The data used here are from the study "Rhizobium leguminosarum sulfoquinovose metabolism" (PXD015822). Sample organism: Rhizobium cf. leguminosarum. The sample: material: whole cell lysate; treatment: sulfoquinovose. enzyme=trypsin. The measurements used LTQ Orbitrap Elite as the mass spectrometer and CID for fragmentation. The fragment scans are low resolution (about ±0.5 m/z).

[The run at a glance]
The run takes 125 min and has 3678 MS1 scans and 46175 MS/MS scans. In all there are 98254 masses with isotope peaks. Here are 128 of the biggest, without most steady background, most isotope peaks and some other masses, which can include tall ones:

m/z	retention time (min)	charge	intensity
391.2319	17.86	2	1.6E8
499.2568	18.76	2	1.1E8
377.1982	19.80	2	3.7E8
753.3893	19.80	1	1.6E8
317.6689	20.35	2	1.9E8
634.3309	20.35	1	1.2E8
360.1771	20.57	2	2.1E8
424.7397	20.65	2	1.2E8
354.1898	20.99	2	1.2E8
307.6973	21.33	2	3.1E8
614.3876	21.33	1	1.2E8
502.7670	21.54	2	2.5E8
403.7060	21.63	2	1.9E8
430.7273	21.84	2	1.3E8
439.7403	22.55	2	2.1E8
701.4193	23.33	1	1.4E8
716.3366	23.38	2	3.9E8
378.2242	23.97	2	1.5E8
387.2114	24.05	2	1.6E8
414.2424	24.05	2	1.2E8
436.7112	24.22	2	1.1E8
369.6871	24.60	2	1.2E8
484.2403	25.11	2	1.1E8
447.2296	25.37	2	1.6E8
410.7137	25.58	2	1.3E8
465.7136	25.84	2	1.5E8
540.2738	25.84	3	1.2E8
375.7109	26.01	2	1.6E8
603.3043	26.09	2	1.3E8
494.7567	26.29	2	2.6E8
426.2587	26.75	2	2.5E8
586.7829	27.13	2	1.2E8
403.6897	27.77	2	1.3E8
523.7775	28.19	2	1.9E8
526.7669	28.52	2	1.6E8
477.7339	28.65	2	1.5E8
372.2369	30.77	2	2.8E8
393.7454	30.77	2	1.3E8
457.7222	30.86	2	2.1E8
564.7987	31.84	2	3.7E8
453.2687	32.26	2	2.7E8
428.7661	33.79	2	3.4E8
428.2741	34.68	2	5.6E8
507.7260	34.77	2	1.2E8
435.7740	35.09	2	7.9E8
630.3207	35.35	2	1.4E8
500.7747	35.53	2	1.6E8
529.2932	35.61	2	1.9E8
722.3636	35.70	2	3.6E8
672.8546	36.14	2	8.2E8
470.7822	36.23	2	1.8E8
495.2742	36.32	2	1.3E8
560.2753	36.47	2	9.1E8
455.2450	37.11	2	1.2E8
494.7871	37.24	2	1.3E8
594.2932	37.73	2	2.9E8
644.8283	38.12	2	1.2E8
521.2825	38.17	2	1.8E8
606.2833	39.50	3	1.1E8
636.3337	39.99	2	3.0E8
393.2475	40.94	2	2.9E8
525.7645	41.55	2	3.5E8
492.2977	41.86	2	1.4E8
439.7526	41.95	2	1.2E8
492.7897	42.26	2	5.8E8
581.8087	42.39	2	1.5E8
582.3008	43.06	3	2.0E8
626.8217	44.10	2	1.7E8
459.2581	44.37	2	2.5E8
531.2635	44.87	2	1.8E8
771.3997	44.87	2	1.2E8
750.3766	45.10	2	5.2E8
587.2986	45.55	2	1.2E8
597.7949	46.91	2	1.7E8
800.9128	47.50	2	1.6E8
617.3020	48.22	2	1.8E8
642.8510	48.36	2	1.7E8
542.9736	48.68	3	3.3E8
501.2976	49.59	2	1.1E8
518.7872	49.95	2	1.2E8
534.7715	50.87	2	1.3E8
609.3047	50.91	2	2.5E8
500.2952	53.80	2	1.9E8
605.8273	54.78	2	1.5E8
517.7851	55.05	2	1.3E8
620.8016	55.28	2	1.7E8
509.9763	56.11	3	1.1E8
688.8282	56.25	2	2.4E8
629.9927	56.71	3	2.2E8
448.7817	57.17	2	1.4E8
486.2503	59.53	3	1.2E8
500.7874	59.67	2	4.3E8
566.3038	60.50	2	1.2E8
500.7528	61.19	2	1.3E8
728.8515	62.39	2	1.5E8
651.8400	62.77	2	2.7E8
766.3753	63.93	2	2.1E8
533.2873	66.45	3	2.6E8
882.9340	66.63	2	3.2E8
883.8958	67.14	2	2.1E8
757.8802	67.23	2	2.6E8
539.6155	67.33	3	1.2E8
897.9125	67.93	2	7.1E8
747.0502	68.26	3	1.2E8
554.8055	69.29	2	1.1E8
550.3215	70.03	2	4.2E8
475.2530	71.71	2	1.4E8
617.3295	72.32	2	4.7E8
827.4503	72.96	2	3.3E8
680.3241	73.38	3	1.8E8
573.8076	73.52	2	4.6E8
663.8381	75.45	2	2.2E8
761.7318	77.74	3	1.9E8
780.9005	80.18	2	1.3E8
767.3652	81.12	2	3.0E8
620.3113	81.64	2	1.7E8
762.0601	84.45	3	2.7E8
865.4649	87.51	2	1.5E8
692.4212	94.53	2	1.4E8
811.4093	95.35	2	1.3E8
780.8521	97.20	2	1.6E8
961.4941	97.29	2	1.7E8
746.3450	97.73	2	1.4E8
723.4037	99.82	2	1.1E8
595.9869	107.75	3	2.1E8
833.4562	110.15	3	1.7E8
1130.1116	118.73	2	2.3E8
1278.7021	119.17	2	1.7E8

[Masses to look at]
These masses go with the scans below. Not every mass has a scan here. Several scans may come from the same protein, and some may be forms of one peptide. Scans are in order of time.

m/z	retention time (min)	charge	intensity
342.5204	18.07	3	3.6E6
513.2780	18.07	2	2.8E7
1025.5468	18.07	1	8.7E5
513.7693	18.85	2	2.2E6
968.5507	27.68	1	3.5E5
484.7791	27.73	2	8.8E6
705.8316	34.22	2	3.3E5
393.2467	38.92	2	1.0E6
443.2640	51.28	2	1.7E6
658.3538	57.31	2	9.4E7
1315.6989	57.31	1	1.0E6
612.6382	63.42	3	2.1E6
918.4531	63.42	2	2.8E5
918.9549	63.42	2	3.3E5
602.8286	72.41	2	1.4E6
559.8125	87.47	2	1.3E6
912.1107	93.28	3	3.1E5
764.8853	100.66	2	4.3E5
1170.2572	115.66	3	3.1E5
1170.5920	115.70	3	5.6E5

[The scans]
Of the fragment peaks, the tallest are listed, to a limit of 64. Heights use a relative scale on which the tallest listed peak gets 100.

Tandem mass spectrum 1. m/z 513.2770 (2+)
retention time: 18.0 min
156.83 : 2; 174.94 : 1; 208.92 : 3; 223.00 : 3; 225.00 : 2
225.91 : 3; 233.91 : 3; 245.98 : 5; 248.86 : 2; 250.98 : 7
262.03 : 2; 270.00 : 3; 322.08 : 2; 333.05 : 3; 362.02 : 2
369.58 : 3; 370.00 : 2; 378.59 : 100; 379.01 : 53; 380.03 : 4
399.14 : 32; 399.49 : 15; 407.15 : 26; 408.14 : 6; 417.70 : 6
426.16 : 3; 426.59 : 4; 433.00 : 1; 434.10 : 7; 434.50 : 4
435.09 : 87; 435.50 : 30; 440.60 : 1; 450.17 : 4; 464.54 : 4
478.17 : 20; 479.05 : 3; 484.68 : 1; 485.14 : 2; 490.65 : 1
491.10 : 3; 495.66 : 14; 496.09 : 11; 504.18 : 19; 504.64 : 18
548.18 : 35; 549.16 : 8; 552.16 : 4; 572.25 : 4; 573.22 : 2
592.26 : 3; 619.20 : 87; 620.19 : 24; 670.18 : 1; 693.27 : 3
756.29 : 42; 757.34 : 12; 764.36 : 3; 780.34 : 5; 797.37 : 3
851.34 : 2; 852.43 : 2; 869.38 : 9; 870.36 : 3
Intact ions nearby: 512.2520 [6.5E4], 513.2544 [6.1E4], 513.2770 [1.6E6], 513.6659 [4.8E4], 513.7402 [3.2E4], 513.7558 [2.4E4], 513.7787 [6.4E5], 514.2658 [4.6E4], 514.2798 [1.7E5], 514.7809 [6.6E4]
Top candidate: GVLHANTASR
Probability: 0.99
Annotated peaks:
156.83 : 2 ?; 174.94 : 1 ?; 208.92 : 3 ?; 223.00 : 3 ?; 225.00 : 2 ?
225.91 : 3 ?; 233.91 : 3 ?; 245.98 : 5 ?; 248.86 : 2 ?; 250.98 : 7 ?
262.03 : 2 y2; 270.00 : 3 b3; 322.08 : 2 ?; 333.05 : 3 y3; 362.02 : 2 ?
369.58 : 3 ?; 370.00 : 2 ?; 378.59 : 100 y7 2+; 379.01 : 53 ?; 380.03 : 4 ?
399.14 : 32 ?; 399.49 : 15 ?; 407.15 : 26 b4; 408.14 : 6 b4 isotope; 417.70 : 6 ?
426.16 : 3 ?; 426.59 : 4 ?; 433.00 : 1 ?; 434.10 : 7 y4; 434.50 : 4 ?
435.09 : 87 y8 2+; 435.50 : 30 ?; 440.60 : 1 ?; 450.17 : 4 a5; 464.54 : 4 ?
478.17 : 20 b5; 479.05 : 3 b5 isotope; 484.68 : 1 ?; 485.14 : 2 ?; 490.65 : 1 ?
491.10 : 3 ?; 495.66 : 14 ?; 496.09 : 11 ?; 504.18 : 19 p-H2O 2+; 504.64 : 18 ?
548.18 : 35 y5; 549.16 : 8 y5 isotope; 552.16 : 4 ?; 572.25 : 4 ?; 573.22 : 2 ?
592.26 : 3 b6; 619.20 : 87 y6; 620.19 : 24 y6 isotope; 670.18 : 1 ?; 693.27 : 3 b7
756.29 : 42 y7; 757.34 : 12 y7 isotope; 764.36 : 3 b8; 780.34 : 5 ?; 797.37 : 3 ?
851.34 : 2 ?; 852.43 : 2 ?; 869.38 : 9 y8; 870.36 : 3 y8 isotope

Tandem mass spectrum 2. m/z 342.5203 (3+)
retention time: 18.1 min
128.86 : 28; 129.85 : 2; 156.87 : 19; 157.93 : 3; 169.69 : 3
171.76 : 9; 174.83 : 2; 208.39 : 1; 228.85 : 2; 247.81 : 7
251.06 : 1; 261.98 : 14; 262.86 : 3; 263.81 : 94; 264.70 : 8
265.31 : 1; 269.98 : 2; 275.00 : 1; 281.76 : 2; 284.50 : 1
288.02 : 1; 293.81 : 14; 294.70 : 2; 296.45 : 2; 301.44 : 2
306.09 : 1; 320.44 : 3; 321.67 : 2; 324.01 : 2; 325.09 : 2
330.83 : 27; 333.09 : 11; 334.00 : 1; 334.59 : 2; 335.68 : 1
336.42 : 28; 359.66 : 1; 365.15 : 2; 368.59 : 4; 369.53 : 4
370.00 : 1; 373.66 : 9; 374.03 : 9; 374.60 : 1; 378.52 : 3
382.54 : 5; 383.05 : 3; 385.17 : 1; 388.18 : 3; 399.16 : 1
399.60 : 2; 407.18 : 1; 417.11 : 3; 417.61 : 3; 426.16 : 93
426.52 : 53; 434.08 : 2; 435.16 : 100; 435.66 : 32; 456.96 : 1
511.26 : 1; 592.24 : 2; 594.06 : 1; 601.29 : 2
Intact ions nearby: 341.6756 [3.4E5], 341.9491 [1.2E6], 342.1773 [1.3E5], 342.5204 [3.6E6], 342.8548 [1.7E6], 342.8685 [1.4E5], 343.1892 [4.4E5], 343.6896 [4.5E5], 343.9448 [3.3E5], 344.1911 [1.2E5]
The same neutral mass as scan 1, in a different charge state and at about the same time. The peaks in common include that scan's y2, y3, y7 2+ and y8 2+.
Top candidate: GVLHANTASR
Probability: 0.99
Annotated peaks:
128.86 : 28 a2; 129.85 : 2 ?; 156.87 : 19 b2; 157.93 : 3 ?; 169.69 : 3 ?
171.76 : 9 ?; 174.83 : 2 ?; 208.39 : 1 ?; 228.85 : 2 ?; 247.81 : 7 ?
251.06 : 1 ?; 261.98 : 14 y2; 262.86 : 3 ?; 263.81 : 94 ?; 264.70 : 8 ?
265.31 : 1 ?; 269.98 : 2 ?; 275.00 : 1 ?; 281.76 : 2 ?; 284.50 : 1 ?
288.02 : 1 ?; 293.81 : 14 ?; 294.70 : 2 ?; 296.45 : 2 ?; 301.44 : 2 ?
306.09 : 1 ?; 320.44 : 3 ?; 321.67 : 2 ?; 324.01 : 2 ?; 325.09 : 2 ?
330.83 : 27 ?; 333.09 : 11 y3; 334.00 : 1 ?; 334.59 : 2 ?; 335.68 : 1 ?
336.42 : 28 p-H2O 3+; 359.66 : 1 ?; 365.15 : 2 ?; 368.59 : 4 ?; 369.53 : 4 ?
370.00 : 1 ?; 373.66 : 9 b8-H2O 2+; 374.03 : 9 ?; 374.60 : 1 ?; 378.52 : 3 y7 2+
382.54 : 5 b8 2+; 383.05 : 3 ?; 385.17 : 1 ?; 388.18 : 3 ?; 399.16 : 1 ?
399.60 : 2 ?; 407.18 : 1 ?; 417.11 : 3 ?; 417.61 : 3 ?; 426.16 : 93 b9 2+
426.52 : 53 ?; 434.08 : 2 ?; 435.16 : 100 y8 2+; 435.66 : 32 ?; 456.96 : 1 ?
511.26 : 1 ?; 592.24 : 2 ?; 594.06 : 1 ?; 601.29 : 2 ?

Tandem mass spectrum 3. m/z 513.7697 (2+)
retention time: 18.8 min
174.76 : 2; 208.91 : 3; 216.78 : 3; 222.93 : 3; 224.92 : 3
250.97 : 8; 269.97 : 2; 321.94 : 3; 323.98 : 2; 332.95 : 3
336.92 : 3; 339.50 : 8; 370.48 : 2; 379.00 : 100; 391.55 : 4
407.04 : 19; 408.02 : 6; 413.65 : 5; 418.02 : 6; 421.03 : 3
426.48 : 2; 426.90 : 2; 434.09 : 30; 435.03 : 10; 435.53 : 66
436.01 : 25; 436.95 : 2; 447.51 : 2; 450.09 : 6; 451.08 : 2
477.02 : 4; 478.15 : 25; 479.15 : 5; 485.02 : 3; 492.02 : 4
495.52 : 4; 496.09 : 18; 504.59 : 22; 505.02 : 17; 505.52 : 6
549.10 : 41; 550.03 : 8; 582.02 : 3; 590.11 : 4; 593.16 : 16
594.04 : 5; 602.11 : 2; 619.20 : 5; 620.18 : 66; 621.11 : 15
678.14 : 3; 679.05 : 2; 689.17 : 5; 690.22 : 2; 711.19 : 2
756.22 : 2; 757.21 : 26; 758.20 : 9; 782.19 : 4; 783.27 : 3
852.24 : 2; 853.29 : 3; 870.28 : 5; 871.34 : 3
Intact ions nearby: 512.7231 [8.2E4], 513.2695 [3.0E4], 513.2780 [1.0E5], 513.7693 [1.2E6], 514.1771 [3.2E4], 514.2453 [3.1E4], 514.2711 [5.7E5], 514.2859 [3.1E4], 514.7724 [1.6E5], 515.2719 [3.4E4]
Against scan 1, the neutral mass is about 0.99 Da heavier. The peaks in common include that scan's b3, b4, b5, y4, y7 2+ and y8 2+.
Top candidate: GVLHAN[+0.9840]TASR
Probability: 0.98
Annotated peaks:
174.76 : 2 ?; 208.91 : 3 ?; 216.78 : 3 ?; 222.93 : 3 ?; 224.92 : 3 ?
250.97 : 8 ?; 269.97 : 2 b3; 321.94 : 3 ?; 323.98 : 2 ?; 332.95 : 3 ?
336.92 : 3 ?; 339.50 : 8 ?; 370.48 : 2 ?; 379.00 : 100 y7 2+; 391.55 : 4 ?
407.04 : 19 b4; 408.02 : 6 b4 isotope; 413.65 : 5 ?; 418.02 : 6 ?; 421.03 : 3 ?
426.48 : 2 ?; 426.90 : 2 ?; 434.09 : 30 y4; 435.03 : 10 y4 isotope; 435.53 : 66 y8 2+
436.01 : 25 ?; 436.95 : 2 ?; 447.51 : 2 ?; 450.09 : 6 ?; 451.08 : 2 ?
477.02 : 4 ?; 478.15 : 25 b5; 479.15 : 5 b5 isotope; 485.02 : 3 ?; 492.02 : 4 ?
495.52 : 4 ?; 496.09 : 18 ?; 504.59 : 22 p-H2O 2+; 505.02 : 17 ?; 505.52 : 6 ?
549.10 : 41 y5; 550.03 : 8 y5 isotope; 582.02 : 3 ?; 590.11 : 4 ?; 593.16 : 16 b6
594.04 : 5 b6 isotope; 602.11 : 2 y6-H2O; 619.20 : 5 ?; 620.18 : 66 y6; 621.11 : 15 y6 isotope
678.14 : 3 ?; 679.05 : 2 ?; 689.17 : 5 ?; 690.22 : 2 ?; 711.19 : 2 ?
756.22 : 2 ?; 757.21 : 26 y7; 758.20 : 9 y7 isotope; 782.19 : 4 ?; 783.27 : 3 ?
852.24 : 2 ?; 853.29 : 3 y8-NH3; 870.28 : 5 y8; 871.34 : 3 y8 isotope

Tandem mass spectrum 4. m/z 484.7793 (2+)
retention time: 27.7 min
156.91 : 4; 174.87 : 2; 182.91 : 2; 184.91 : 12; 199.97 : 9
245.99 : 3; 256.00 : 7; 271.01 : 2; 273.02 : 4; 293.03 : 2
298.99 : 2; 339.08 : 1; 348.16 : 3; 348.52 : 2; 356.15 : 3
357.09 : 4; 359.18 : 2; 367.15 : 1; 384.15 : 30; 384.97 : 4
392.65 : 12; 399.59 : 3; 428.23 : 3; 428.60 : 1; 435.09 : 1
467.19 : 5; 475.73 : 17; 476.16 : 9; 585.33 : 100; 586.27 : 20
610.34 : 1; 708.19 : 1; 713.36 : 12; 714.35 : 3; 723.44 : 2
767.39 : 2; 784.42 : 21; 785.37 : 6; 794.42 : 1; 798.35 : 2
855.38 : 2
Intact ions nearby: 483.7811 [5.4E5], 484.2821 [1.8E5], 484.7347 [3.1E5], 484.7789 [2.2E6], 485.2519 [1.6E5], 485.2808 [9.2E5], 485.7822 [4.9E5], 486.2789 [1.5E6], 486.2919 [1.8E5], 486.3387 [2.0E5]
Top candidate: LAAQPELAR
Probability: 0.99
Annotated peaks:
156.91 : 4 ?; 174.87 : 2 ?; 182.91 : 2 ?; 184.91 : 12 b2; 199.97 : 9 ?
245.99 : 3 y2; 256.00 : 7 b3; 271.01 : 2 ?; 273.02 : 4 ?; 293.03 : 2 y5 2+
298.99 : 2 ?; 339.08 : 1 ?; 348.16 : 3 y6-H2O 2+; 348.52 : 2 ?; 356.15 : 3 a4
357.09 : 4 y6 2+; 359.18 : 2 y3; 367.15 : 1 ?; 384.15 : 30 b4; 384.97 : 4 b4 isotope
392.65 : 12 y7 2+; 399.59 : 3 ?; 428.23 : 3 y8 2+; 428.60 : 1 ?; 435.09 : 1 ?
467.19 : 5 ?; 475.73 : 17 p-H2O 2+; 476.16 : 9 ?; 585.33 : 100 y5; 586.27 : 20 y5 isotope
610.34 : 1 ?; 708.19 : 1 ?; 713.36 : 12 y6; 714.35 : 3 y6 isotope; 723.44 : 2 ?
767.39 : 2 ?; 784.42 : 21 y7; 785.37 : 6 y7 isotope; 794.42 : 1 b8; 798.35 : 2 ?
855.38 : 2 ?

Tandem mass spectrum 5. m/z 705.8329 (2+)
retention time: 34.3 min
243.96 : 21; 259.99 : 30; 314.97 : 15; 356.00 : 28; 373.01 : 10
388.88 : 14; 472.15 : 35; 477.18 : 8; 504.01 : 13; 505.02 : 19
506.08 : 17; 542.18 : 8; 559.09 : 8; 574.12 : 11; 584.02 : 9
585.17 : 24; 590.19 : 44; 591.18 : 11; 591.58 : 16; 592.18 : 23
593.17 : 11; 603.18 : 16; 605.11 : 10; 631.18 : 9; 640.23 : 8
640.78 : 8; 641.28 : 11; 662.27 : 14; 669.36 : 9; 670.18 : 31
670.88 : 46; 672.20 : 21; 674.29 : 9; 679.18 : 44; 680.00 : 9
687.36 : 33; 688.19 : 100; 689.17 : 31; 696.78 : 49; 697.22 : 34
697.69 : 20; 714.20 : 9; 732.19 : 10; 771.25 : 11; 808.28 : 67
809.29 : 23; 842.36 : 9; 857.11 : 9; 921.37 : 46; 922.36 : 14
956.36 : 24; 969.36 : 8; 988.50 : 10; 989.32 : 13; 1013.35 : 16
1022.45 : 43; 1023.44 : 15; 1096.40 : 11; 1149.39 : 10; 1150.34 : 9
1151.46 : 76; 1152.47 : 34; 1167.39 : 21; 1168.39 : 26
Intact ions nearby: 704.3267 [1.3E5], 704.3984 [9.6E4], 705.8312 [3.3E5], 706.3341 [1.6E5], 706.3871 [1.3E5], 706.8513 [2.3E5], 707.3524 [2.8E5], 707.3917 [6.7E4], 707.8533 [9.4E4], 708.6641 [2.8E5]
Top candidate: MQETLESNYAPK
Probability: 0.99
Annotated peaks:
243.96 : 21 y2; 259.99 : 30 b2; 314.97 : 15 y3; 356.00 : 28 ?; 373.01 : 10 ?
388.88 : 14 ?; 472.15 : 35 b4-H2O; 477.18 : 8 ?; 504.01 : 13 ?; 505.02 : 19 ?
506.08 : 17 ?; 542.18 : 8 ?; 559.09 : 8 ?; 574.12 : 11 y5-H2O; 584.02 : 9 ?
585.17 : 24 b5-H2O; 590.19 : 44 ?; 591.18 : 11 ?; 591.58 : 16 ?; 592.18 : 23 y5
593.17 : 11 y5 isotope; 603.18 : 16 b5; 605.11 : 10 ?; 631.18 : 9 ?; 640.23 : 8 y11 2+
640.78 : 8 ?; 641.28 : 11 ?; 662.27 : 14 ?; 669.36 : 9 ?; 670.18 : 31 ?
670.88 : 46 ?; 672.20 : 21 ?; 674.29 : 9 ?; 679.18 : 44 y6; 680.00 : 9 y6 isotope
687.36 : 33 ?; 688.19 : 100 ?; 689.17 : 31 ?; 696.78 : 49 p-H2O 2+; 697.22 : 34 ?
697.69 : 20 ?; 714.20 : 9 b6-H2O; 732.19 : 10 b6; 771.25 : 11 ?; 808.28 : 67 y7
809.29 : 23 y7 isotope; 842.36 : 9 ?; 857.11 : 9 ?; 921.37 : 46 y8; 922.36 : 14 y8 isotope
956.36 : 24 ?; 969.36 : 8 ?; 988.50 : 10 ?; 989.32 : 13 ?; 1013.35 : 16 ?
1022.45 : 43 y9; 1023.44 : 15 y9 isotope; 1096.40 : 11 b9; 1149.39 : 10 b10-H2O; 1150.34 : 9 ?
1151.46 : 76 y10; 1152.47 : 34 y10 isotope; 1167.39 : 21 b10; 1168.39 : 26 ?

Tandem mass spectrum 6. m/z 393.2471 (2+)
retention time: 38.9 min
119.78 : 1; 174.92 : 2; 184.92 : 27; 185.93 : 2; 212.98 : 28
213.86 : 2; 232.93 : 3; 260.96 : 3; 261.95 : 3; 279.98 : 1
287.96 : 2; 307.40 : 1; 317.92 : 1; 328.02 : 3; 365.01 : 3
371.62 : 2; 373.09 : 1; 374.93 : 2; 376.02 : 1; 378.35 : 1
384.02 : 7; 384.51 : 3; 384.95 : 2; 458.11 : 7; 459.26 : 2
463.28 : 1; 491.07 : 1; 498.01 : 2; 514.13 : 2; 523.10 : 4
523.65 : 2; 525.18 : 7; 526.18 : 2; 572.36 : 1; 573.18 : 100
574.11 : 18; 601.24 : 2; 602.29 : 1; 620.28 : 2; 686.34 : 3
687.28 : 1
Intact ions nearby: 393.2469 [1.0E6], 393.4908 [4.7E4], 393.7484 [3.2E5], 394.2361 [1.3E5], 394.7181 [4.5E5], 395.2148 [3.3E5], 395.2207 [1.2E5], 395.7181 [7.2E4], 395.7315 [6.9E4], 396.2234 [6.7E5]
Top candidate: VIDGIIR
Probability: 0.75
Other candidates: LVDGLLR, probability 0.20
Annotated peaks under the best match:
119.78 : 1 ?; 174.92 : 2 ?; 184.92 : 27 a2; 185.93 : 2 ?; 212.98 : 28 b2
213.86 : 2 ?; 232.93 : 3 ?; 260.96 : 3 ?; 261.95 : 3 ?; 279.98 : 1 ?
287.96 : 2 y2; 307.40 : 1 ?; 317.92 : 1 ?; 328.02 : 3 b3; 365.01 : 3 ?
371.62 : 2 ?; 373.09 : 1 ?; 374.93 : 2 ?; 376.02 : 1 ?; 378.35 : 1 ?
384.02 : 7 ?; 384.51 : 3 ?; 384.95 : 2 ?; 458.11 : 7 y4; 459.26 : 2 y4 isotope
463.28 : 1 ?; 491.07 : 1 ?; 498.01 : 2 ?; 514.13 : 2 ?; 523.10 : 4 ?
523.65 : 2 ?; 525.18 : 7 ?; 526.18 : 2 ?; 572.36 : 1 ?; 573.18 : 100 y5
574.11 : 18 y5 isotope; 601.24 : 2 ?; 602.29 : 1 ?; 620.28 : 2 ?; 686.34 : 3 y6
687.28 : 1 y6 isotope

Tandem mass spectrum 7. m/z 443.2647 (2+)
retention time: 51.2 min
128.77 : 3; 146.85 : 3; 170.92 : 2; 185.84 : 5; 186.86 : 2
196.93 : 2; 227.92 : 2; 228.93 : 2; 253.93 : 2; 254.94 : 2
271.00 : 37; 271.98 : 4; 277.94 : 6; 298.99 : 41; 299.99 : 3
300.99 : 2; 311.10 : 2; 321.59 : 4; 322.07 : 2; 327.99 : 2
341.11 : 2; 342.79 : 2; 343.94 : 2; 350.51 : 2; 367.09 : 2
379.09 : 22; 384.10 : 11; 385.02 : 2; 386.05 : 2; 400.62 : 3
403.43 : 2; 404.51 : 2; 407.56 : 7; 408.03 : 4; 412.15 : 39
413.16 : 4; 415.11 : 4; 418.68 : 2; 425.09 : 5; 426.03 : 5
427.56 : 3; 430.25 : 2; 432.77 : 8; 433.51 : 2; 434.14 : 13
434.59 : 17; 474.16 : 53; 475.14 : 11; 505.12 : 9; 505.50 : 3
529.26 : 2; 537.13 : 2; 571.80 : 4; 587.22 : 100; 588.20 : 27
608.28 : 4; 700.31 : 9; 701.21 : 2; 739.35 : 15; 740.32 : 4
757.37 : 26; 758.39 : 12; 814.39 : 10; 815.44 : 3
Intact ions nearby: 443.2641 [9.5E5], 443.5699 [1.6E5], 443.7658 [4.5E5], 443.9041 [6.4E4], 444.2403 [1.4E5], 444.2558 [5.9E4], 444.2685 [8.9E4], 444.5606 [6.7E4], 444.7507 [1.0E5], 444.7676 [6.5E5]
Top candidate: AGGLLPVMK
Probability: 0.99
Annotated peaks:
128.77 : 3 ?; 146.85 : 3 ?; 170.92 : 2 ?; 185.84 : 5 b3; 186.86 : 2 ?
196.93 : 2 ?; 227.92 : 2 ?; 228.93 : 2 ?; 253.93 : 2 ?; 254.94 : 2 ?
271.00 : 37 ?; 271.98 : 4 ?; 277.94 : 6 y2; 298.99 : 41 b4; 299.99 : 3 ?
300.99 : 2 ?; 311.10 : 2 ?; 321.59 : 4 ?; 322.07 : 2 ?; 327.99 : 2 ?
341.11 : 2 ?; 342.79 : 2 ?; 343.94 : 2 ?; 350.51 : 2 ?; 367.09 : 2 ?
379.09 : 22 y7 2+; 384.10 : 11 ?; 385.02 : 2 ?; 386.05 : 2 ?; 400.62 : 3 ?
403.43 : 2 ?; 404.51 : 2 ?; 407.56 : 7 ?; 408.03 : 4 ?; 412.15 : 39 b5
413.16 : 4 b5 isotope; 415.11 : 4 ?; 418.68 : 2 ?; 425.09 : 5 ?; 426.03 : 5 ?
427.56 : 3 ?; 430.25 : 2 ?; 432.77 : 8 ?; 433.51 : 2 ?; 434.14 : 13 p-H2O 2+
434.59 : 17 ?; 474.16 : 53 y4; 475.14 : 11 y4 isotope; 505.12 : 9 ?; 505.50 : 3 ?
529.26 : 2 ?; 537.13 : 2 ?; 571.80 : 4 ?; 587.22 : 100 y5; 588.20 : 27 y5 isotope
608.28 : 4 b7; 700.31 : 9 y6; 701.21 : 2 y6 isotope; 739.35 : 15 b8; 740.32 : 4 ?
757.37 : 26 y7; 758.39 : 12 y7 isotope; 814.39 : 10 y8; 815.44 : 3 y8 isotope

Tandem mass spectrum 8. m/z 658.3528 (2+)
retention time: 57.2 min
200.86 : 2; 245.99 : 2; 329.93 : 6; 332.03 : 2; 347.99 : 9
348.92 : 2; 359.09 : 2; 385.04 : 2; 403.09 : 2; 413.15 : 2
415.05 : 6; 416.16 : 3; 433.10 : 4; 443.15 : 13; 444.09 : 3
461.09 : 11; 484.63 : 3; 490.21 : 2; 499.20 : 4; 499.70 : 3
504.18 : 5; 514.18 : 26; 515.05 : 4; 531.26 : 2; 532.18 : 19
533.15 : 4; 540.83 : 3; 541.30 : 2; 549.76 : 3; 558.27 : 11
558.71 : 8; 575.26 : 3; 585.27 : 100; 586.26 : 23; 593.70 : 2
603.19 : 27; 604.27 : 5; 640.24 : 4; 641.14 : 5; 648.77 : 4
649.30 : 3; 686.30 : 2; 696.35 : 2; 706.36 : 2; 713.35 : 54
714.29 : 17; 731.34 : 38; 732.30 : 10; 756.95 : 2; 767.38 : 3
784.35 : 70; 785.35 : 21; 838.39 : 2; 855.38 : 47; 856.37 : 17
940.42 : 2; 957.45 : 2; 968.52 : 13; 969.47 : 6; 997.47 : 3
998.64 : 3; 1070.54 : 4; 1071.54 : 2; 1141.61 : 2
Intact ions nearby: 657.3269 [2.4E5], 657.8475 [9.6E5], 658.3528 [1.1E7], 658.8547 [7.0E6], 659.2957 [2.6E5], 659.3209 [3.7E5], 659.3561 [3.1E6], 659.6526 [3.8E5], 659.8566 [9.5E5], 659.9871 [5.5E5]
Against scan 4, this peptide measures about 347.15 Da heavier. The peaks in common include scan 4's y3, y5, y6 and y7. Shifted by that mass: scan 4's b2 to 532.18 (b5 here), b3 to 603.19 (b6 here), b4 to 731.34 (b7 here), b8 to 1141.61 (b11 here).
Top candidate: EAFLAAQPELAR
Probability: 0.99
Annotated peaks:
200.86 : 2 ?; 245.99 : 2 ?; 329.93 : 6 ?; 332.03 : 2 ?; 347.99 : 9 b3
348.92 : 2 ?; 359.09 : 2 y3; 385.04 : 2 ?; 403.09 : 2 ?; 413.15 : 2 ?
415.05 : 6 ?; 416.16 : 3 ?; 433.10 : 4 a4; 443.15 : 13 b4-H2O; 444.09 : 3 ?
461.09 : 11 b4; 484.63 : 3 y9 2+; 490.21 : 2 ?; 499.20 : 4 ?; 499.70 : 3 ?
504.18 : 5 a5; 514.18 : 26 b5-H2O; 515.05 : 4 b5-H2O isotope; 531.26 : 2 ?; 532.18 : 19 b5
533.15 : 4 b5 isotope; 540.83 : 3 ?; 541.30 : 2 ?; 549.76 : 3 ?; 558.27 : 11 y10 2+
558.71 : 8 ?; 575.26 : 3 a6; 585.27 : 100 y5; 586.26 : 23 y5 isotope; 593.70 : 2 ?
603.19 : 27 b6; 604.27 : 5 b6 isotope; 640.24 : 4 ?; 641.14 : 5 ?; 648.77 : 4 ?
649.30 : 3 p-H2O 2+; 686.30 : 2 ?; 696.35 : 2 ?; 706.36 : 2 ?; 713.35 : 54 y6
714.29 : 17 ?; 731.34 : 38 b7; 732.30 : 10 b7 isotope; 756.95 : 2 ?; 767.38 : 3 y7-NH3
784.35 : 70 y7; 785.35 : 21 y7 isotope; 838.39 : 2 ?; 855.38 : 47 y8; 856.37 : 17 y8 isotope
940.42 : 2 ?; 957.45 : 2 b9; 968.52 : 13 y9; 969.47 : 6 y9 isotope; 997.47 : 3 ?
998.64 : 3 ?; 1070.54 : 4 b10; 1071.54 : 2 b10 isotope; 1141.61 : 2 b11

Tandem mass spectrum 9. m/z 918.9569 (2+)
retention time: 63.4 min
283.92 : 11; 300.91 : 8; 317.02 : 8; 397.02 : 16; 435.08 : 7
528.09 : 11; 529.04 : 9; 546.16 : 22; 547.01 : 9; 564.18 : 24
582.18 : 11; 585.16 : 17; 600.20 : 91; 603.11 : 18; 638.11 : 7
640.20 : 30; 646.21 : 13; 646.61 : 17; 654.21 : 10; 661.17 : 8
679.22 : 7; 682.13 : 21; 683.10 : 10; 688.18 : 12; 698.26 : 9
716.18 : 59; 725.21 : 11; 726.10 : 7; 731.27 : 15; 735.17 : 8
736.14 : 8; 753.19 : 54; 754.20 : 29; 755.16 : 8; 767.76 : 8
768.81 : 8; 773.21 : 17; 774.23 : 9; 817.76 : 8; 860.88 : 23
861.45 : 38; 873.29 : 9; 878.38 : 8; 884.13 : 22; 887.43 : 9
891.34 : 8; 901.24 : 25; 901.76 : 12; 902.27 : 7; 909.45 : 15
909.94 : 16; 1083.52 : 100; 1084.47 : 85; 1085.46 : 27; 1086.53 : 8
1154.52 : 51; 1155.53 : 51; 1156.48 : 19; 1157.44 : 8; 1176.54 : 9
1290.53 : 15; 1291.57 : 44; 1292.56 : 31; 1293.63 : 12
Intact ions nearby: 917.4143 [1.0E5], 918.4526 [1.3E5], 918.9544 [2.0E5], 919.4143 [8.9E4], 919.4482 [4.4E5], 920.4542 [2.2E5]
Top candidate: DSVGWHAPVLIDQEGGR selected as M+1
Probability: 0.99
Annotated peaks:
283.92 : 11 ?; 300.91 : 8 ?; 317.02 : 8 ?; 397.02 : 16 ?; 435.08 : 7 y8-H2O 2+
528.09 : 11 y5-H2O or b5-NH3; 529.04 : 9 ?; 546.16 : 22 y5; 547.01 : 9 y5 isotope; 564.18 : 24 ?
582.18 : 11 ?; 585.16 : 17 ?; 600.20 : 91 ?; 603.11 : 18 ?; 638.11 : 7 ?
640.20 : 30 ?; 646.21 : 13 y12 2+ or b12 2+; 646.61 : 17 ?; 654.21 : 10 a6; 661.17 : 8 y6
679.22 : 7 ?; 682.13 : 21 b6; 683.10 : 10 b6 isotope; 688.18 : 12 ?; 698.26 : 9 ?
716.18 : 59 ?; 725.21 : 11 a7; 726.10 : 7 ?; 731.27 : 15 ?; 735.17 : 8 b7-H2O
736.14 : 8 ?; 753.19 : 54 b7; 754.20 : 29 b7 isotope; 755.16 : 8 ?; 767.76 : 8 y14 2+
768.81 : 8 ?; 773.21 : 17 ?; 774.23 : 9 ?; 817.76 : 8 y15 2+; 860.88 : 23 y16 2+
861.45 : 38 ?; 873.29 : 9 ?; 878.38 : 8 ?; 884.13 : 22 ?; 887.43 : 9 y8
891.34 : 8 ?; 901.24 : 25 ?; 901.76 : 12 ?; 902.27 : 7 ?; 909.45 : 15 p-H2O 2+
909.94 : 16 ?; 1083.52 : 100 y10; 1084.47 : 85 y10 isotope; 1085.46 : 27 ?; 1086.53 : 8 ?
1154.52 : 51 y11; 1155.53 : 51 ?; 1156.48 : 19 ?; 1157.44 : 8 ?; 1176.54 : 9 ?
1290.53 : 15 b12; 1291.57 : 44 y12; 1292.56 : 31 y12 isotope; 1293.63 : 12 ?

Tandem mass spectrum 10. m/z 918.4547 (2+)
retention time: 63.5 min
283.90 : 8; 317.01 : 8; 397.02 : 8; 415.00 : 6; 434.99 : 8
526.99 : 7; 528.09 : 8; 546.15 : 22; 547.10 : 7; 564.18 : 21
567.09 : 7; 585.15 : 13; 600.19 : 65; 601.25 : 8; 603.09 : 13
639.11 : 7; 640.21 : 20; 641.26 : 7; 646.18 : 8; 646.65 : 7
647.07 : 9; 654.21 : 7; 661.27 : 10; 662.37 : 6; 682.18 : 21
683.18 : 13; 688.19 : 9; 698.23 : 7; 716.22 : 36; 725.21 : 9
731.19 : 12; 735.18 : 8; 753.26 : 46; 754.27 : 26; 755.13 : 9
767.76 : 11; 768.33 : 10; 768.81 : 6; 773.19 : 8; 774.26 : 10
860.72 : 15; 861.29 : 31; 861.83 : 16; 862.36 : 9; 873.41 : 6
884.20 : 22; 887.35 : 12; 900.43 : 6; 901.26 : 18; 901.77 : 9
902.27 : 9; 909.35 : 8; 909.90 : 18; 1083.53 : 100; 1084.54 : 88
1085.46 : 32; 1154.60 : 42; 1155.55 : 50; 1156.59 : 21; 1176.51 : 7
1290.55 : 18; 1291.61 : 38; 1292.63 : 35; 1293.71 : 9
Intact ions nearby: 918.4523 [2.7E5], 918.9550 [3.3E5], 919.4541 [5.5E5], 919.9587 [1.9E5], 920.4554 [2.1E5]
Top candidate: DSVGWHAPVLIDQEGGR
Probability: 0.99
Annotated peaks:
283.90 : 8 ?; 317.01 : 8 ?; 397.02 : 8 ?; 415.00 : 6 ?; 434.99 : 8 ?
526.99 : 7 ?; 528.09 : 8 y5-H2O or b5-NH3; 546.15 : 22 y5; 547.10 : 7 y5 isotope; 564.18 : 21 ?
567.09 : 7 ?; 585.15 : 13 ?; 600.19 : 65 ?; 601.25 : 8 ?; 603.09 : 13 ?
639.11 : 7 ?; 640.21 : 20 ?; 641.26 : 7 ?; 646.18 : 8 ?; 646.65 : 7 ?
647.07 : 9 ?; 654.21 : 7 a6; 661.27 : 10 y6; 662.37 : 6 ?; 682.18 : 21 b6
683.18 : 13 ?; 688.19 : 9 ?; 698.23 : 7 ?; 716.22 : 36 ?; 725.21 : 9 a7
731.19 : 12 ?; 735.18 : 8 b7-H2O; 753.26 : 46 b7; 754.27 : 26 b7 isotope; 755.13 : 9 ?
767.76 : 11 y14 2+; 768.33 : 10 ?; 768.81 : 6 ?; 773.19 : 8 ?; 774.26 : 10 y7
860.72 : 15 ?; 861.29 : 31 y16 2+; 861.83 : 16 ?; 862.36 : 9 ?; 873.41 : 6 ?
884.20 : 22 ?; 887.35 : 12 y8; 900.43 : 6 ?; 901.26 : 18 ?; 901.77 : 9 ?
902.27 : 9 ?; 909.35 : 8 p-H2O 2+; 909.90 : 18 ?; 1083.53 : 100 y10; 1084.54 : 88 ?
1085.46 : 32 ?; 1154.60 : 42 y11; 1155.55 : 50 ?; 1156.59 : 21 ?; 1176.51 : 7 ?
1290.55 : 18 b12; 1291.61 : 38 y12; 1292.63 : 35 y12 isotope; 1293.71 : 9 ?

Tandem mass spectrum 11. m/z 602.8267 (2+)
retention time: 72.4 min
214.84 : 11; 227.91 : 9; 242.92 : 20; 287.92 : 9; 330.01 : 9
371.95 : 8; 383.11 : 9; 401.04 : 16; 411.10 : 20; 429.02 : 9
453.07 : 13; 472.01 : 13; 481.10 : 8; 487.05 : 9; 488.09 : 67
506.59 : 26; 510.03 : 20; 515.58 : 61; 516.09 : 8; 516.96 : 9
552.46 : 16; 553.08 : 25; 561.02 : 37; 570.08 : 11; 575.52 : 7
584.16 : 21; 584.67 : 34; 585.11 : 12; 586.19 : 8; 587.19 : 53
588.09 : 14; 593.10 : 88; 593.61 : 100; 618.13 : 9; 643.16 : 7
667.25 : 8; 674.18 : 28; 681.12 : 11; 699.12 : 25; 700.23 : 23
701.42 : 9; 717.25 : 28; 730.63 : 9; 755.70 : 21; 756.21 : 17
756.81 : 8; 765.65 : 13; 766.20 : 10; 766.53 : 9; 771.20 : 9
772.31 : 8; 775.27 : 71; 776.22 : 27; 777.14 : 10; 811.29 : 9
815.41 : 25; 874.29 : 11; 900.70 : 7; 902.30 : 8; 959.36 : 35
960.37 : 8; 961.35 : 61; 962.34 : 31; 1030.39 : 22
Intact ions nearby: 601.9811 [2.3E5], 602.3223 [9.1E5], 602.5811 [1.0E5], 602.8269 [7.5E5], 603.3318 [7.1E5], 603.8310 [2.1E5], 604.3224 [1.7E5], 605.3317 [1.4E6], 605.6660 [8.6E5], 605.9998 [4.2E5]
Top candidate: SSAGSDLVSLLR
Probability: 0.99
Annotated peaks:
214.84 : 11 ?; 227.91 : 9 b3-H2O; 242.92 : 20 ?; 287.92 : 9 y2; 330.01 : 9 ?
371.95 : 8 b5-H2O; 383.11 : 9 y3-H2O; 401.04 : 16 y3; 411.10 : 20 ?; 429.02 : 9 ?
453.07 : 13 ?; 472.01 : 13 ?; 481.10 : 8 ?; 487.05 : 9 b6-H2O; 488.09 : 67 y4
506.59 : 26 ?; 510.03 : 20 ?; 515.58 : 61 y10 2+; 516.09 : 8 ?; 516.96 : 9 ?
552.46 : 16 ?; 553.08 : 25 ?; 561.02 : 37 ?; 570.08 : 11 ?; 575.52 : 7 ?
584.16 : 21 ?; 584.67 : 34 ?; 585.11 : 12 ?; 586.19 : 8 ?; 587.19 : 53 y5
588.09 : 14 y5 isotope; 593.10 : 88 ?; 593.61 : 100 p-H2O 2+; 618.13 : 9 b7; 643.16 : 7 ?
667.25 : 8 ?; 674.18 : 28 ?; 681.12 : 11 ?; 699.12 : 25 b8-H2O; 700.23 : 23 ?
701.42 : 9 ?; 717.25 : 28 b8; 730.63 : 9 ?; 755.70 : 21 ?; 756.21 : 17 ?
756.81 : 8 ?; 765.65 : 13 ?; 766.20 : 10 ?; 766.53 : 9 ?; 771.20 : 9 ?
772.31 : 8 ?; 775.27 : 71 ?; 776.22 : 27 ?; 777.14 : 10 ?; 811.29 : 9 ?
815.41 : 25 y7; 874.29 : 11 ?; 900.70 : 7 ?; 902.30 : 8 y8; 959.36 : 35 y9
960.37 : 8 y9 isotope; 961.35 : 61 ?; 962.34 : 31 ?; 1030.39 : 22 y10 or b11

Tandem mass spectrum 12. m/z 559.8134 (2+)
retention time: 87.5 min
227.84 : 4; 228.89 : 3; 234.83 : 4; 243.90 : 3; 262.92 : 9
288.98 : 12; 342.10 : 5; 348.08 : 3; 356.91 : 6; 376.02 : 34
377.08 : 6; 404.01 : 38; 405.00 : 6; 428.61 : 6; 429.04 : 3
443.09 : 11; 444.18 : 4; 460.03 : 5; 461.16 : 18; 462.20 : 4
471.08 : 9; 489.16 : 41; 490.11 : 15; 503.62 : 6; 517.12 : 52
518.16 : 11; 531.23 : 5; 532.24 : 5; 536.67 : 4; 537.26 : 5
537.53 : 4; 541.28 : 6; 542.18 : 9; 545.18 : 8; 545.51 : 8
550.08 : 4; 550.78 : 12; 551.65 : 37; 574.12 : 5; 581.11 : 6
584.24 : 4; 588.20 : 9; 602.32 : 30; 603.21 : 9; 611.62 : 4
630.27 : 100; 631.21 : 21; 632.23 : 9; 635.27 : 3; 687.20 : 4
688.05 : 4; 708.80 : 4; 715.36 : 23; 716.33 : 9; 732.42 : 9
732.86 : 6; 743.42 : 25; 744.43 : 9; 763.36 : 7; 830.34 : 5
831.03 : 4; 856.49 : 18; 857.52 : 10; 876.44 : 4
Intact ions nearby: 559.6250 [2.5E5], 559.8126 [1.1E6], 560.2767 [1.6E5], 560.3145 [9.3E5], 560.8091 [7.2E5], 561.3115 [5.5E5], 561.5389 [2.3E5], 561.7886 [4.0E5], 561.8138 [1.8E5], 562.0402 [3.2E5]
Top candidate: FDLILLDNR
Probability: 0.99
Annotated peaks:
227.84 : 4 ?; 228.89 : 3 ?; 234.83 : 4 ?; 243.90 : 3 ?; 262.92 : 9 b2
288.98 : 12 y2; 342.10 : 5 ?; 348.08 : 3 a3; 356.91 : 6 ?; 376.02 : 34 b3
377.08 : 6 b3 isotope; 404.01 : 38 y3; 405.00 : 6 y3 isotope; 428.61 : 6 ?; 429.04 : 3 ?
443.09 : 11 ?; 444.18 : 4 ?; 460.03 : 5 ?; 461.16 : 18 a4; 462.20 : 4 ?
471.08 : 9 b4-H2O; 489.16 : 41 b4; 490.11 : 15 b4 isotope; 503.62 : 6 ?; 517.12 : 52 y4
518.16 : 11 y4 isotope; 531.23 : 5 ?; 532.24 : 5 ?; 536.67 : 4 ?; 537.26 : 5 ?
537.53 : 4 ?; 541.28 : 6 ?; 542.18 : 9 ?; 545.18 : 8 ?; 545.51 : 8 ?
550.08 : 4 ?; 550.78 : 12 p-H2O 2+; 551.65 : 37 p-NH3 2+; 574.12 : 5 ?; 581.11 : 6 ?
584.24 : 4 b5-H2O; 588.20 : 9 ?; 602.32 : 30 b5; 603.21 : 9 b5 isotope; 611.62 : 4 ?
630.27 : 100 y5; 631.21 : 21 y5 isotope; 632.23 : 9 ?; 635.27 : 3 ?; 687.20 : 4 ?
688.05 : 4 ?; 708.80 : 4 ?; 715.36 : 23 b6; 716.33 : 9 b6 isotope; 732.42 : 9 ?
732.86 : 6 ?; 743.42 : 25 y6; 744.43 : 9 y6 isotope; 763.36 : 7 ?; 830.34 : 5 b7
831.03 : 4 ?; 856.49 : 18 y7; 857.52 : 10 y7 isotope; 876.44 : 4 ?

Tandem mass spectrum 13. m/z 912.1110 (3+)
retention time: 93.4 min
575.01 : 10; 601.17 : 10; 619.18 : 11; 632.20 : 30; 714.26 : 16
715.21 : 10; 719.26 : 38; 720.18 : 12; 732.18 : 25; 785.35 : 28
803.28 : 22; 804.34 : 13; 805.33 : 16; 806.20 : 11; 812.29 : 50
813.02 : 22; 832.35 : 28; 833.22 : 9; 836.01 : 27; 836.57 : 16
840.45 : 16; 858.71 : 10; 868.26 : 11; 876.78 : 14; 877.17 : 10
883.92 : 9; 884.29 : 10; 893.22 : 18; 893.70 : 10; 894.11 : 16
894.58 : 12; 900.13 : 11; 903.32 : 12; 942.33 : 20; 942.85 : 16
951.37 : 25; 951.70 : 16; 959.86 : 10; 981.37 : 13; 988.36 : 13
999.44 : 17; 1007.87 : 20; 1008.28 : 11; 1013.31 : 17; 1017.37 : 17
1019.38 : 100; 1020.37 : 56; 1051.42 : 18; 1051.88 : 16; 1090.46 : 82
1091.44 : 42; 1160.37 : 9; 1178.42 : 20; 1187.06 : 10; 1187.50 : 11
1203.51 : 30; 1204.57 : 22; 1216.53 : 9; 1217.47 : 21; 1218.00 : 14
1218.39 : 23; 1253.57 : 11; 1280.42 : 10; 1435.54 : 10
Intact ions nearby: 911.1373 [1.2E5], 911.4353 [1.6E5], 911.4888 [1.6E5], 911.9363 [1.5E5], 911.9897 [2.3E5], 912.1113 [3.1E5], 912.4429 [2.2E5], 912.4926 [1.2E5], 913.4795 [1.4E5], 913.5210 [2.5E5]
Top candidate: EHIGFNGLLLSDDSSMNALSGTIGER selected as M+1
Probability: 0.90
Annotated peaks:
575.01 : 10 ?; 601.17 : 10 ?; 619.18 : 11 ?; 632.20 : 30 y6; 714.26 : 16 ?
715.21 : 10 ?; 719.26 : 38 y7; 720.18 : 12 y7 isotope; 732.18 : 25 ?; 785.35 : 28 ?
803.28 : 22 ?; 804.34 : 13 ?; 805.33 : 16 ?; 806.20 : 11 ?; 812.29 : 50 ?
813.02 : 22 ?; 832.35 : 28 y8; 833.22 : 9 y8 isotope; 836.01 : 27 ?; 836.57 : 16 ?
840.45 : 16 ?; 858.71 : 10 b16 2+; 868.26 : 11 b8; 876.78 : 14 y17 2+; 877.17 : 10 ?
883.92 : 9 ?; 884.29 : 10 ?; 893.22 : 18 ?; 893.70 : 10 ?; 894.11 : 16 ?
894.58 : 12 ?; 900.13 : 11 ?; 903.32 : 12 y9; 942.33 : 20 ?; 942.85 : 16 ?
951.37 : 25 b18 2+; 951.70 : 16 ?; 959.86 : 10 ?; 981.37 : 13 b9; 988.36 : 13 ?
999.44 : 17 ?; 1007.87 : 20 b19 2+; 1008.28 : 11 ?; 1013.31 : 17 ?; 1017.37 : 17 y10
1019.38 : 100 ?; 1020.37 : 56 ?; 1051.42 : 18 b20 2+; 1051.88 : 16 ?; 1090.46 : 82 ?
1091.44 : 42 ?; 1160.37 : 9 ?; 1178.42 : 20 ?; 1187.06 : 10 b23 2+; 1187.50 : 11 ?
1203.51 : 30 ?; 1204.57 : 22 ?; 1216.53 : 9 ?; 1217.47 : 21 y12-H2O; 1218.00 : 14 ?
1218.39 : 23 ?; 1253.57 : 11 ?; 1280.42 : 10 ?; 1435.54 : 10 ?

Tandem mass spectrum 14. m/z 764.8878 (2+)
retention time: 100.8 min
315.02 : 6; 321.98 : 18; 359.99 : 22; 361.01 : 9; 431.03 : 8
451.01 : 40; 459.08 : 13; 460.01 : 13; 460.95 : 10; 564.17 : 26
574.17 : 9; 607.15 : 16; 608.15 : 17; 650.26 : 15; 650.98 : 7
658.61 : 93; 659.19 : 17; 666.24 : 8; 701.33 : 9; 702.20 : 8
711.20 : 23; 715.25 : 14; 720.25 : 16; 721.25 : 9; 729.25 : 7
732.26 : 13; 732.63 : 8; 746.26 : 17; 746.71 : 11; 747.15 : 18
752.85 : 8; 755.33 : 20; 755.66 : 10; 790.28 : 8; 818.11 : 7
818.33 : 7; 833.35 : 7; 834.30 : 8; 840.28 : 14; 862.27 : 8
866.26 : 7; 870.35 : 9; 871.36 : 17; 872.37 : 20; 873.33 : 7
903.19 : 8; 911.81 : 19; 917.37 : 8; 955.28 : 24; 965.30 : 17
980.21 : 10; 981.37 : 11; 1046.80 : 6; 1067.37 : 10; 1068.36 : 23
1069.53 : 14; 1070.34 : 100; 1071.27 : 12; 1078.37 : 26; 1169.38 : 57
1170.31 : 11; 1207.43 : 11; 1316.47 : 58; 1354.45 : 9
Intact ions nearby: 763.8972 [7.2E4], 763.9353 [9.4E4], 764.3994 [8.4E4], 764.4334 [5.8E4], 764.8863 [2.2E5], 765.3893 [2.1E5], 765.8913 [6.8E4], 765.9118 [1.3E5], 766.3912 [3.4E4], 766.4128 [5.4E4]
Top candidate: VLFVDDEFIEFR
Probability: 0.99
Annotated peaks:
315.02 : 6 ?; 321.98 : 18 y2; 359.99 : 22 b3; 361.01 : 9 ?; 431.03 : 8 a4
451.01 : 40 y3; 459.08 : 13 b4; 460.01 : 13 ?; 460.95 : 10 ?; 564.17 : 26 y4
574.17 : 9 b5; 607.15 : 16 ?; 608.15 : 17 ?; 650.26 : 15 ?; 650.98 : 7 ?
658.61 : 93 y10 2+; 659.19 : 17 ?; 666.24 : 8 ?; 701.33 : 9 ?; 702.20 : 8 ?
711.20 : 23 y5; 715.25 : 14 y11 2+; 720.25 : 16 ?; 721.25 : 9 ?; 729.25 : 7 ?
732.26 : 13 ?; 732.63 : 8 ?; 746.26 : 17 ?; 746.71 : 11 ?; 747.15 : 18 ?
752.85 : 8 ?; 755.33 : 20 ?; 755.66 : 10 p-H2O 2+; 790.28 : 8 a7; 818.11 : 7 ?
818.33 : 7 b7; 833.35 : 7 ?; 834.30 : 8 ?; 840.28 : 14 y6; 862.27 : 8 ?
866.26 : 7 ?; 870.35 : 9 ?; 871.36 : 17 ?; 872.37 : 20 ?; 873.33 : 7 ?
903.19 : 8 ?; 911.81 : 19 ?; 917.37 : 8 ?; 955.28 : 24 y7; 965.30 : 17 b8
980.21 : 10 ?; 981.37 : 11 ?; 1046.80 : 6 ?; 1067.37 : 10 ?; 1068.36 : 23 ?
1069.53 : 14 ?; 1070.34 : 100 y8; 1071.27 : 12 y8 isotope; 1078.37 : 26 b9; 1169.38 : 57 y9
1170.31 : 11 y9 isotope; 1207.43 : 11 b10; 1316.47 : 58 y10; 1354.45 : 9 b11

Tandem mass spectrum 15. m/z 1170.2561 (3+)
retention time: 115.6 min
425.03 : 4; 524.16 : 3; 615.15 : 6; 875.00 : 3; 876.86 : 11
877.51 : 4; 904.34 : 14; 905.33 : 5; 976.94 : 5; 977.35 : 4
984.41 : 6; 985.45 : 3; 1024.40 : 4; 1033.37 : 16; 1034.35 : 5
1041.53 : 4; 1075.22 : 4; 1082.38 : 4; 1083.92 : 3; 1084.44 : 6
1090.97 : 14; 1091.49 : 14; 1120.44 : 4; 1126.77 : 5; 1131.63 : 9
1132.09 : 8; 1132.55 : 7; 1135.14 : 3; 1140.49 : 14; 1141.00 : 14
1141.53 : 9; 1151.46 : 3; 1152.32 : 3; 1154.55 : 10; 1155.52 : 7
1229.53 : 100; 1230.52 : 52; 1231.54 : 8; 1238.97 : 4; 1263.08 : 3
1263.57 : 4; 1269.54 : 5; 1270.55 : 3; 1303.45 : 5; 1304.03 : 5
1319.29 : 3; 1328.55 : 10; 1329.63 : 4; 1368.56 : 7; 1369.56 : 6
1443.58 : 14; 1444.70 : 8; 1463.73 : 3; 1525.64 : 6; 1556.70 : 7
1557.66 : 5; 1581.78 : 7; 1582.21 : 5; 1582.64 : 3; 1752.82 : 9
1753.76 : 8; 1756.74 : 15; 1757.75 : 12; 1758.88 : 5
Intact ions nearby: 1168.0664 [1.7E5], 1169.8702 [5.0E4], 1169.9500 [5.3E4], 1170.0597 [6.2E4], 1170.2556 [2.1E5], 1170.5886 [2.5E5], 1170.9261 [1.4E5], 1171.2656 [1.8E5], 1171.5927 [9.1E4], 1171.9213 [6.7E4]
Top candidate: LHAFDLSSLGIDVDC[+57.0215]LPVLDVPVEGSSNVIGDR
Probability: 0.99
Annotated peaks:
425.03 : 4 ?; 524.16 : 3 ?; 615.15 : 6 ?; 875.00 : 3 ?; 876.86 : 11 y17 2+
877.51 : 4 ?; 904.34 : 14 y9; 905.33 : 5 y9 isotope; 976.94 : 5 b18 2+; 977.35 : 4 ?
984.41 : 6 b9; 985.45 : 3 b9 isotope; 1024.40 : 4 ?; 1033.37 : 16 y10; 1034.35 : 5 y10 isotope
1041.53 : 4 b10; 1075.22 : 4 ?; 1082.38 : 4 ?; 1083.92 : 3 ?; 1084.44 : 6 ?
1090.97 : 14 b20 2+; 1091.49 : 14 ?; 1120.44 : 4 y21 2+; 1126.77 : 5 ?; 1131.63 : 9 b21-H2O 2+
1132.09 : 8 ?; 1132.55 : 7 ?; 1135.14 : 3 ?; 1140.49 : 14 b21 2+; 1141.00 : 14 ?
1141.53 : 9 ?; 1151.46 : 3 ?; 1152.32 : 3 ?; 1154.55 : 10 b11; 1155.52 : 7 b11 isotope
1229.53 : 100 y12; 1230.52 : 52 y12 isotope; 1231.54 : 8 ?; 1238.97 : 4 ?; 1263.08 : 3 ?
1263.57 : 4 y24 2+; 1269.54 : 5 b12; 1270.55 : 3 b12 isotope; 1303.45 : 5 ?; 1304.03 : 5 ?
1319.29 : 3 ?; 1328.55 : 10 y13; 1329.63 : 4 y13 isotope; 1368.56 : 7 b13; 1369.56 : 6 b13 isotope
1443.58 : 14 y14; 1444.70 : 8 y14 isotope; 1463.73 : 3 ?; 1525.64 : 6 ?; 1556.70 : 7 y15
1557.66 : 5 y15 isotope; 1581.78 : 7 b30 2+; 1582.21 : 5 ?; 1582.64 : 3 ?; 1752.82 : 9 y17
1753.76 : 8 y17 isotope; 1756.74 : 15 b16; 1757.75 : 12 b16 isotope; 1758.88 : 5 ?

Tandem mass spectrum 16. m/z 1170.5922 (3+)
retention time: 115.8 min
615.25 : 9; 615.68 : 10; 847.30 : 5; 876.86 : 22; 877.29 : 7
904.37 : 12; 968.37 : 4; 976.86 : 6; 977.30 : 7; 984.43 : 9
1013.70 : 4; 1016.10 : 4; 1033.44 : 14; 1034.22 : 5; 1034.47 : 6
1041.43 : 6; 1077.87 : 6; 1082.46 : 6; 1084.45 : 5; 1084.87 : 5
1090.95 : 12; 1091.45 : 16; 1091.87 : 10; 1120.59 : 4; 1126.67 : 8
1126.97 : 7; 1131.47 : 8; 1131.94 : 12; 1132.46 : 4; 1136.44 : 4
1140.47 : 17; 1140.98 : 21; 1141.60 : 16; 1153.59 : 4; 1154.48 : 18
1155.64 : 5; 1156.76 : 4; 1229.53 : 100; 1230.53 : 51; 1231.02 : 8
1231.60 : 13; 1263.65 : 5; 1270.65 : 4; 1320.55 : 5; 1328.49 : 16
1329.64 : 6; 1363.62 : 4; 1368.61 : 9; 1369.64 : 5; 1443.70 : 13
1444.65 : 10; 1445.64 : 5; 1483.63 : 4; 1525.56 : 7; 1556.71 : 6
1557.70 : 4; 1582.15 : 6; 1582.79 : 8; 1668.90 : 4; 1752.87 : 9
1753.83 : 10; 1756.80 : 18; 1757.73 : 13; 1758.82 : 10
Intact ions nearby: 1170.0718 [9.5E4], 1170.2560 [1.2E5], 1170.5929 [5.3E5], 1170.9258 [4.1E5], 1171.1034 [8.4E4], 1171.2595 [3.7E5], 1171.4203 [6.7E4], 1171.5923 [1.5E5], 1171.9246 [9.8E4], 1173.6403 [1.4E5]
Top candidate: LHAFDLSSLGIDVDC[+57.0215]LPVLDVPVEGSSNVIGDR selected as M+1
Probability: 0.99
Annotated peaks:
615.25 : 9 y12 2+; 615.68 : 10 ?; 847.30 : 5 y8; 876.86 : 22 y17 2+; 877.29 : 7 ?
904.37 : 12 y9; 968.37 : 4 ?; 976.86 : 6 b18 2+; 977.30 : 7 ?; 984.43 : 9 b9
1013.70 : 4 y19 2+; 1016.10 : 4 ?; 1033.44 : 14 y10; 1034.22 : 5 ?; 1034.47 : 6 ?
1041.43 : 6 b10; 1077.87 : 6 ?; 1082.46 : 6 ?; 1084.45 : 5 ?; 1084.87 : 5 ?
1090.95 : 12 ?; 1091.45 : 16 b20 2+; 1091.87 : 10 ?; 1120.59 : 4 y21 2+; 1126.67 : 8 ?
1126.97 : 7 ?; 1131.47 : 8 b21-H2O 2+; 1131.94 : 12 ?; 1132.46 : 4 ?; 1136.44 : 4 ?
1140.47 : 17 ?; 1140.98 : 21 b21 2+; 1141.60 : 16 ?; 1153.59 : 4 ?; 1154.48 : 18 b11
1155.64 : 5 b11 isotope; 1156.76 : 4 ?; 1229.53 : 100 y12; 1230.53 : 51 y12 isotope; 1231.02 : 8 ?
1231.60 : 13 ?; 1263.65 : 5 ?; 1270.65 : 4 ?; 1320.55 : 5 ?; 1328.49 : 16 y13
1329.64 : 6 y13 isotope; 1363.62 : 4 y26 2+; 1368.61 : 9 b13; 1369.64 : 5 b13 isotope; 1443.70 : 13 y14
1444.65 : 10 y14 isotope; 1445.64 : 5 ?; 1483.63 : 4 b14; 1525.56 : 7 ?; 1556.71 : 6 y15
1557.70 : 4 y15 isotope; 1582.15 : 6 ?; 1582.79 : 8 ?; 1668.90 : 4 ?; 1752.87 : 9 y17
1753.83 : 10 y17 isotope; 1756.80 : 18 b16; 1757.73 : 13 b16 isotope; 1758.82 : 10 ?

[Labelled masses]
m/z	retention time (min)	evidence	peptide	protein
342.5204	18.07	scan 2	GVLHANTASR	rpsT
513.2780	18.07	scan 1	GVLHANTASR	rpsT
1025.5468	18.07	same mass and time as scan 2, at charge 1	GVLHANTASR	rpsT
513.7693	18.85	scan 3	GVLHAN[+0.9840]TASR	rpsT
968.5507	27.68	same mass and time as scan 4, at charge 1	LAAQPELAR	rpsT
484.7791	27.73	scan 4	LAAQPELAR	rpsT
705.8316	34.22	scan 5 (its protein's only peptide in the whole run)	MQETLESNYAPK	DEAD/DEAH box helicase (A0A7M3DWG8) (rests on one peptide)
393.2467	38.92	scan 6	VIDGIIR (uncertain)	beta-N-acetylhexosaminidase (A0A154IA77), if the peptide is right
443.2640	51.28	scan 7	AGGLLPVMK	beta-N-acetylhexosaminidase (A0A154IA77)
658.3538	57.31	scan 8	EAFLAAQPELAR	rpsT
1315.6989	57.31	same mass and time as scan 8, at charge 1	EAFLAAQPELAR	rpsT
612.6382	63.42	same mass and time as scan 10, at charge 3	DSVGWHAPVLIDQEGGR	beta-N-acetylhexosaminidase (A0A154IA77)
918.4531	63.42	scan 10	DSVGWHAPVLIDQEGGR	beta-N-acetylhexosaminidase (A0A154IA77)
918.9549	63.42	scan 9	DSVGWHAPVLIDQEGGR selected as M+1	beta-N-acetylhexosaminidase (A0A154IA77)
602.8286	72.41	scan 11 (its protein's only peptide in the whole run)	SSAGSDLVSLLR	minE (rests on one peptide)
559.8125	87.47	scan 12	FDLILLDNR	Response regulatory domain-containing protein (A0A179BK39)
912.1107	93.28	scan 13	EHIGFNGLLLSDDSSMNALSGTIGER selected as M+1	beta-N-acetylhexosaminidase (A0A154IA77)
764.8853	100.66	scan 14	VLFVDDEFIEFR	Response regulatory domain-containing protein (A0A179BK39)
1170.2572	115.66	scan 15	LHAFDLSSLGIDVDC[+57.0215]LPVLDVPVEGSSNVIGDR	beta-N-acetylhexosaminidase (A0A154IA77)
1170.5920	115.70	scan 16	LHAFDLSSLGIDVDC[+57.0215]LPVLDVPVEGSSNVIGDR selected as M+1	beta-N-acetylhexosaminidase (A0A154IA77)

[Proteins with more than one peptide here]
- Scans 1, 2, 3, 4 and 8: 3 peptides of Small ribosomal subunit protein bS20 (rpsT, B5ZYL1, Rhizobium leguminosarum). These scans cover residues 49-60 and 65-74 of its 92 residues.
- Scans 7, 9, 10, 13, 15 and 16: 4 peptides of beta-N-acetylhexosaminidase (A4A59_04420, A0A154IA77, Rhizobium leguminosarum). These scans cover residues 54-70, 109-141, 163-171 and 243-268 of its 337 residues. Scan 6 may belong here too.
- Scans 12 and 14: 2 peptides of Response regulatory domain-containing protein (A4U53_26390, A0A179BK39, Rhizobium leguminosarum). These scans cover residues 13-24 and 58-66 of its 145 residues.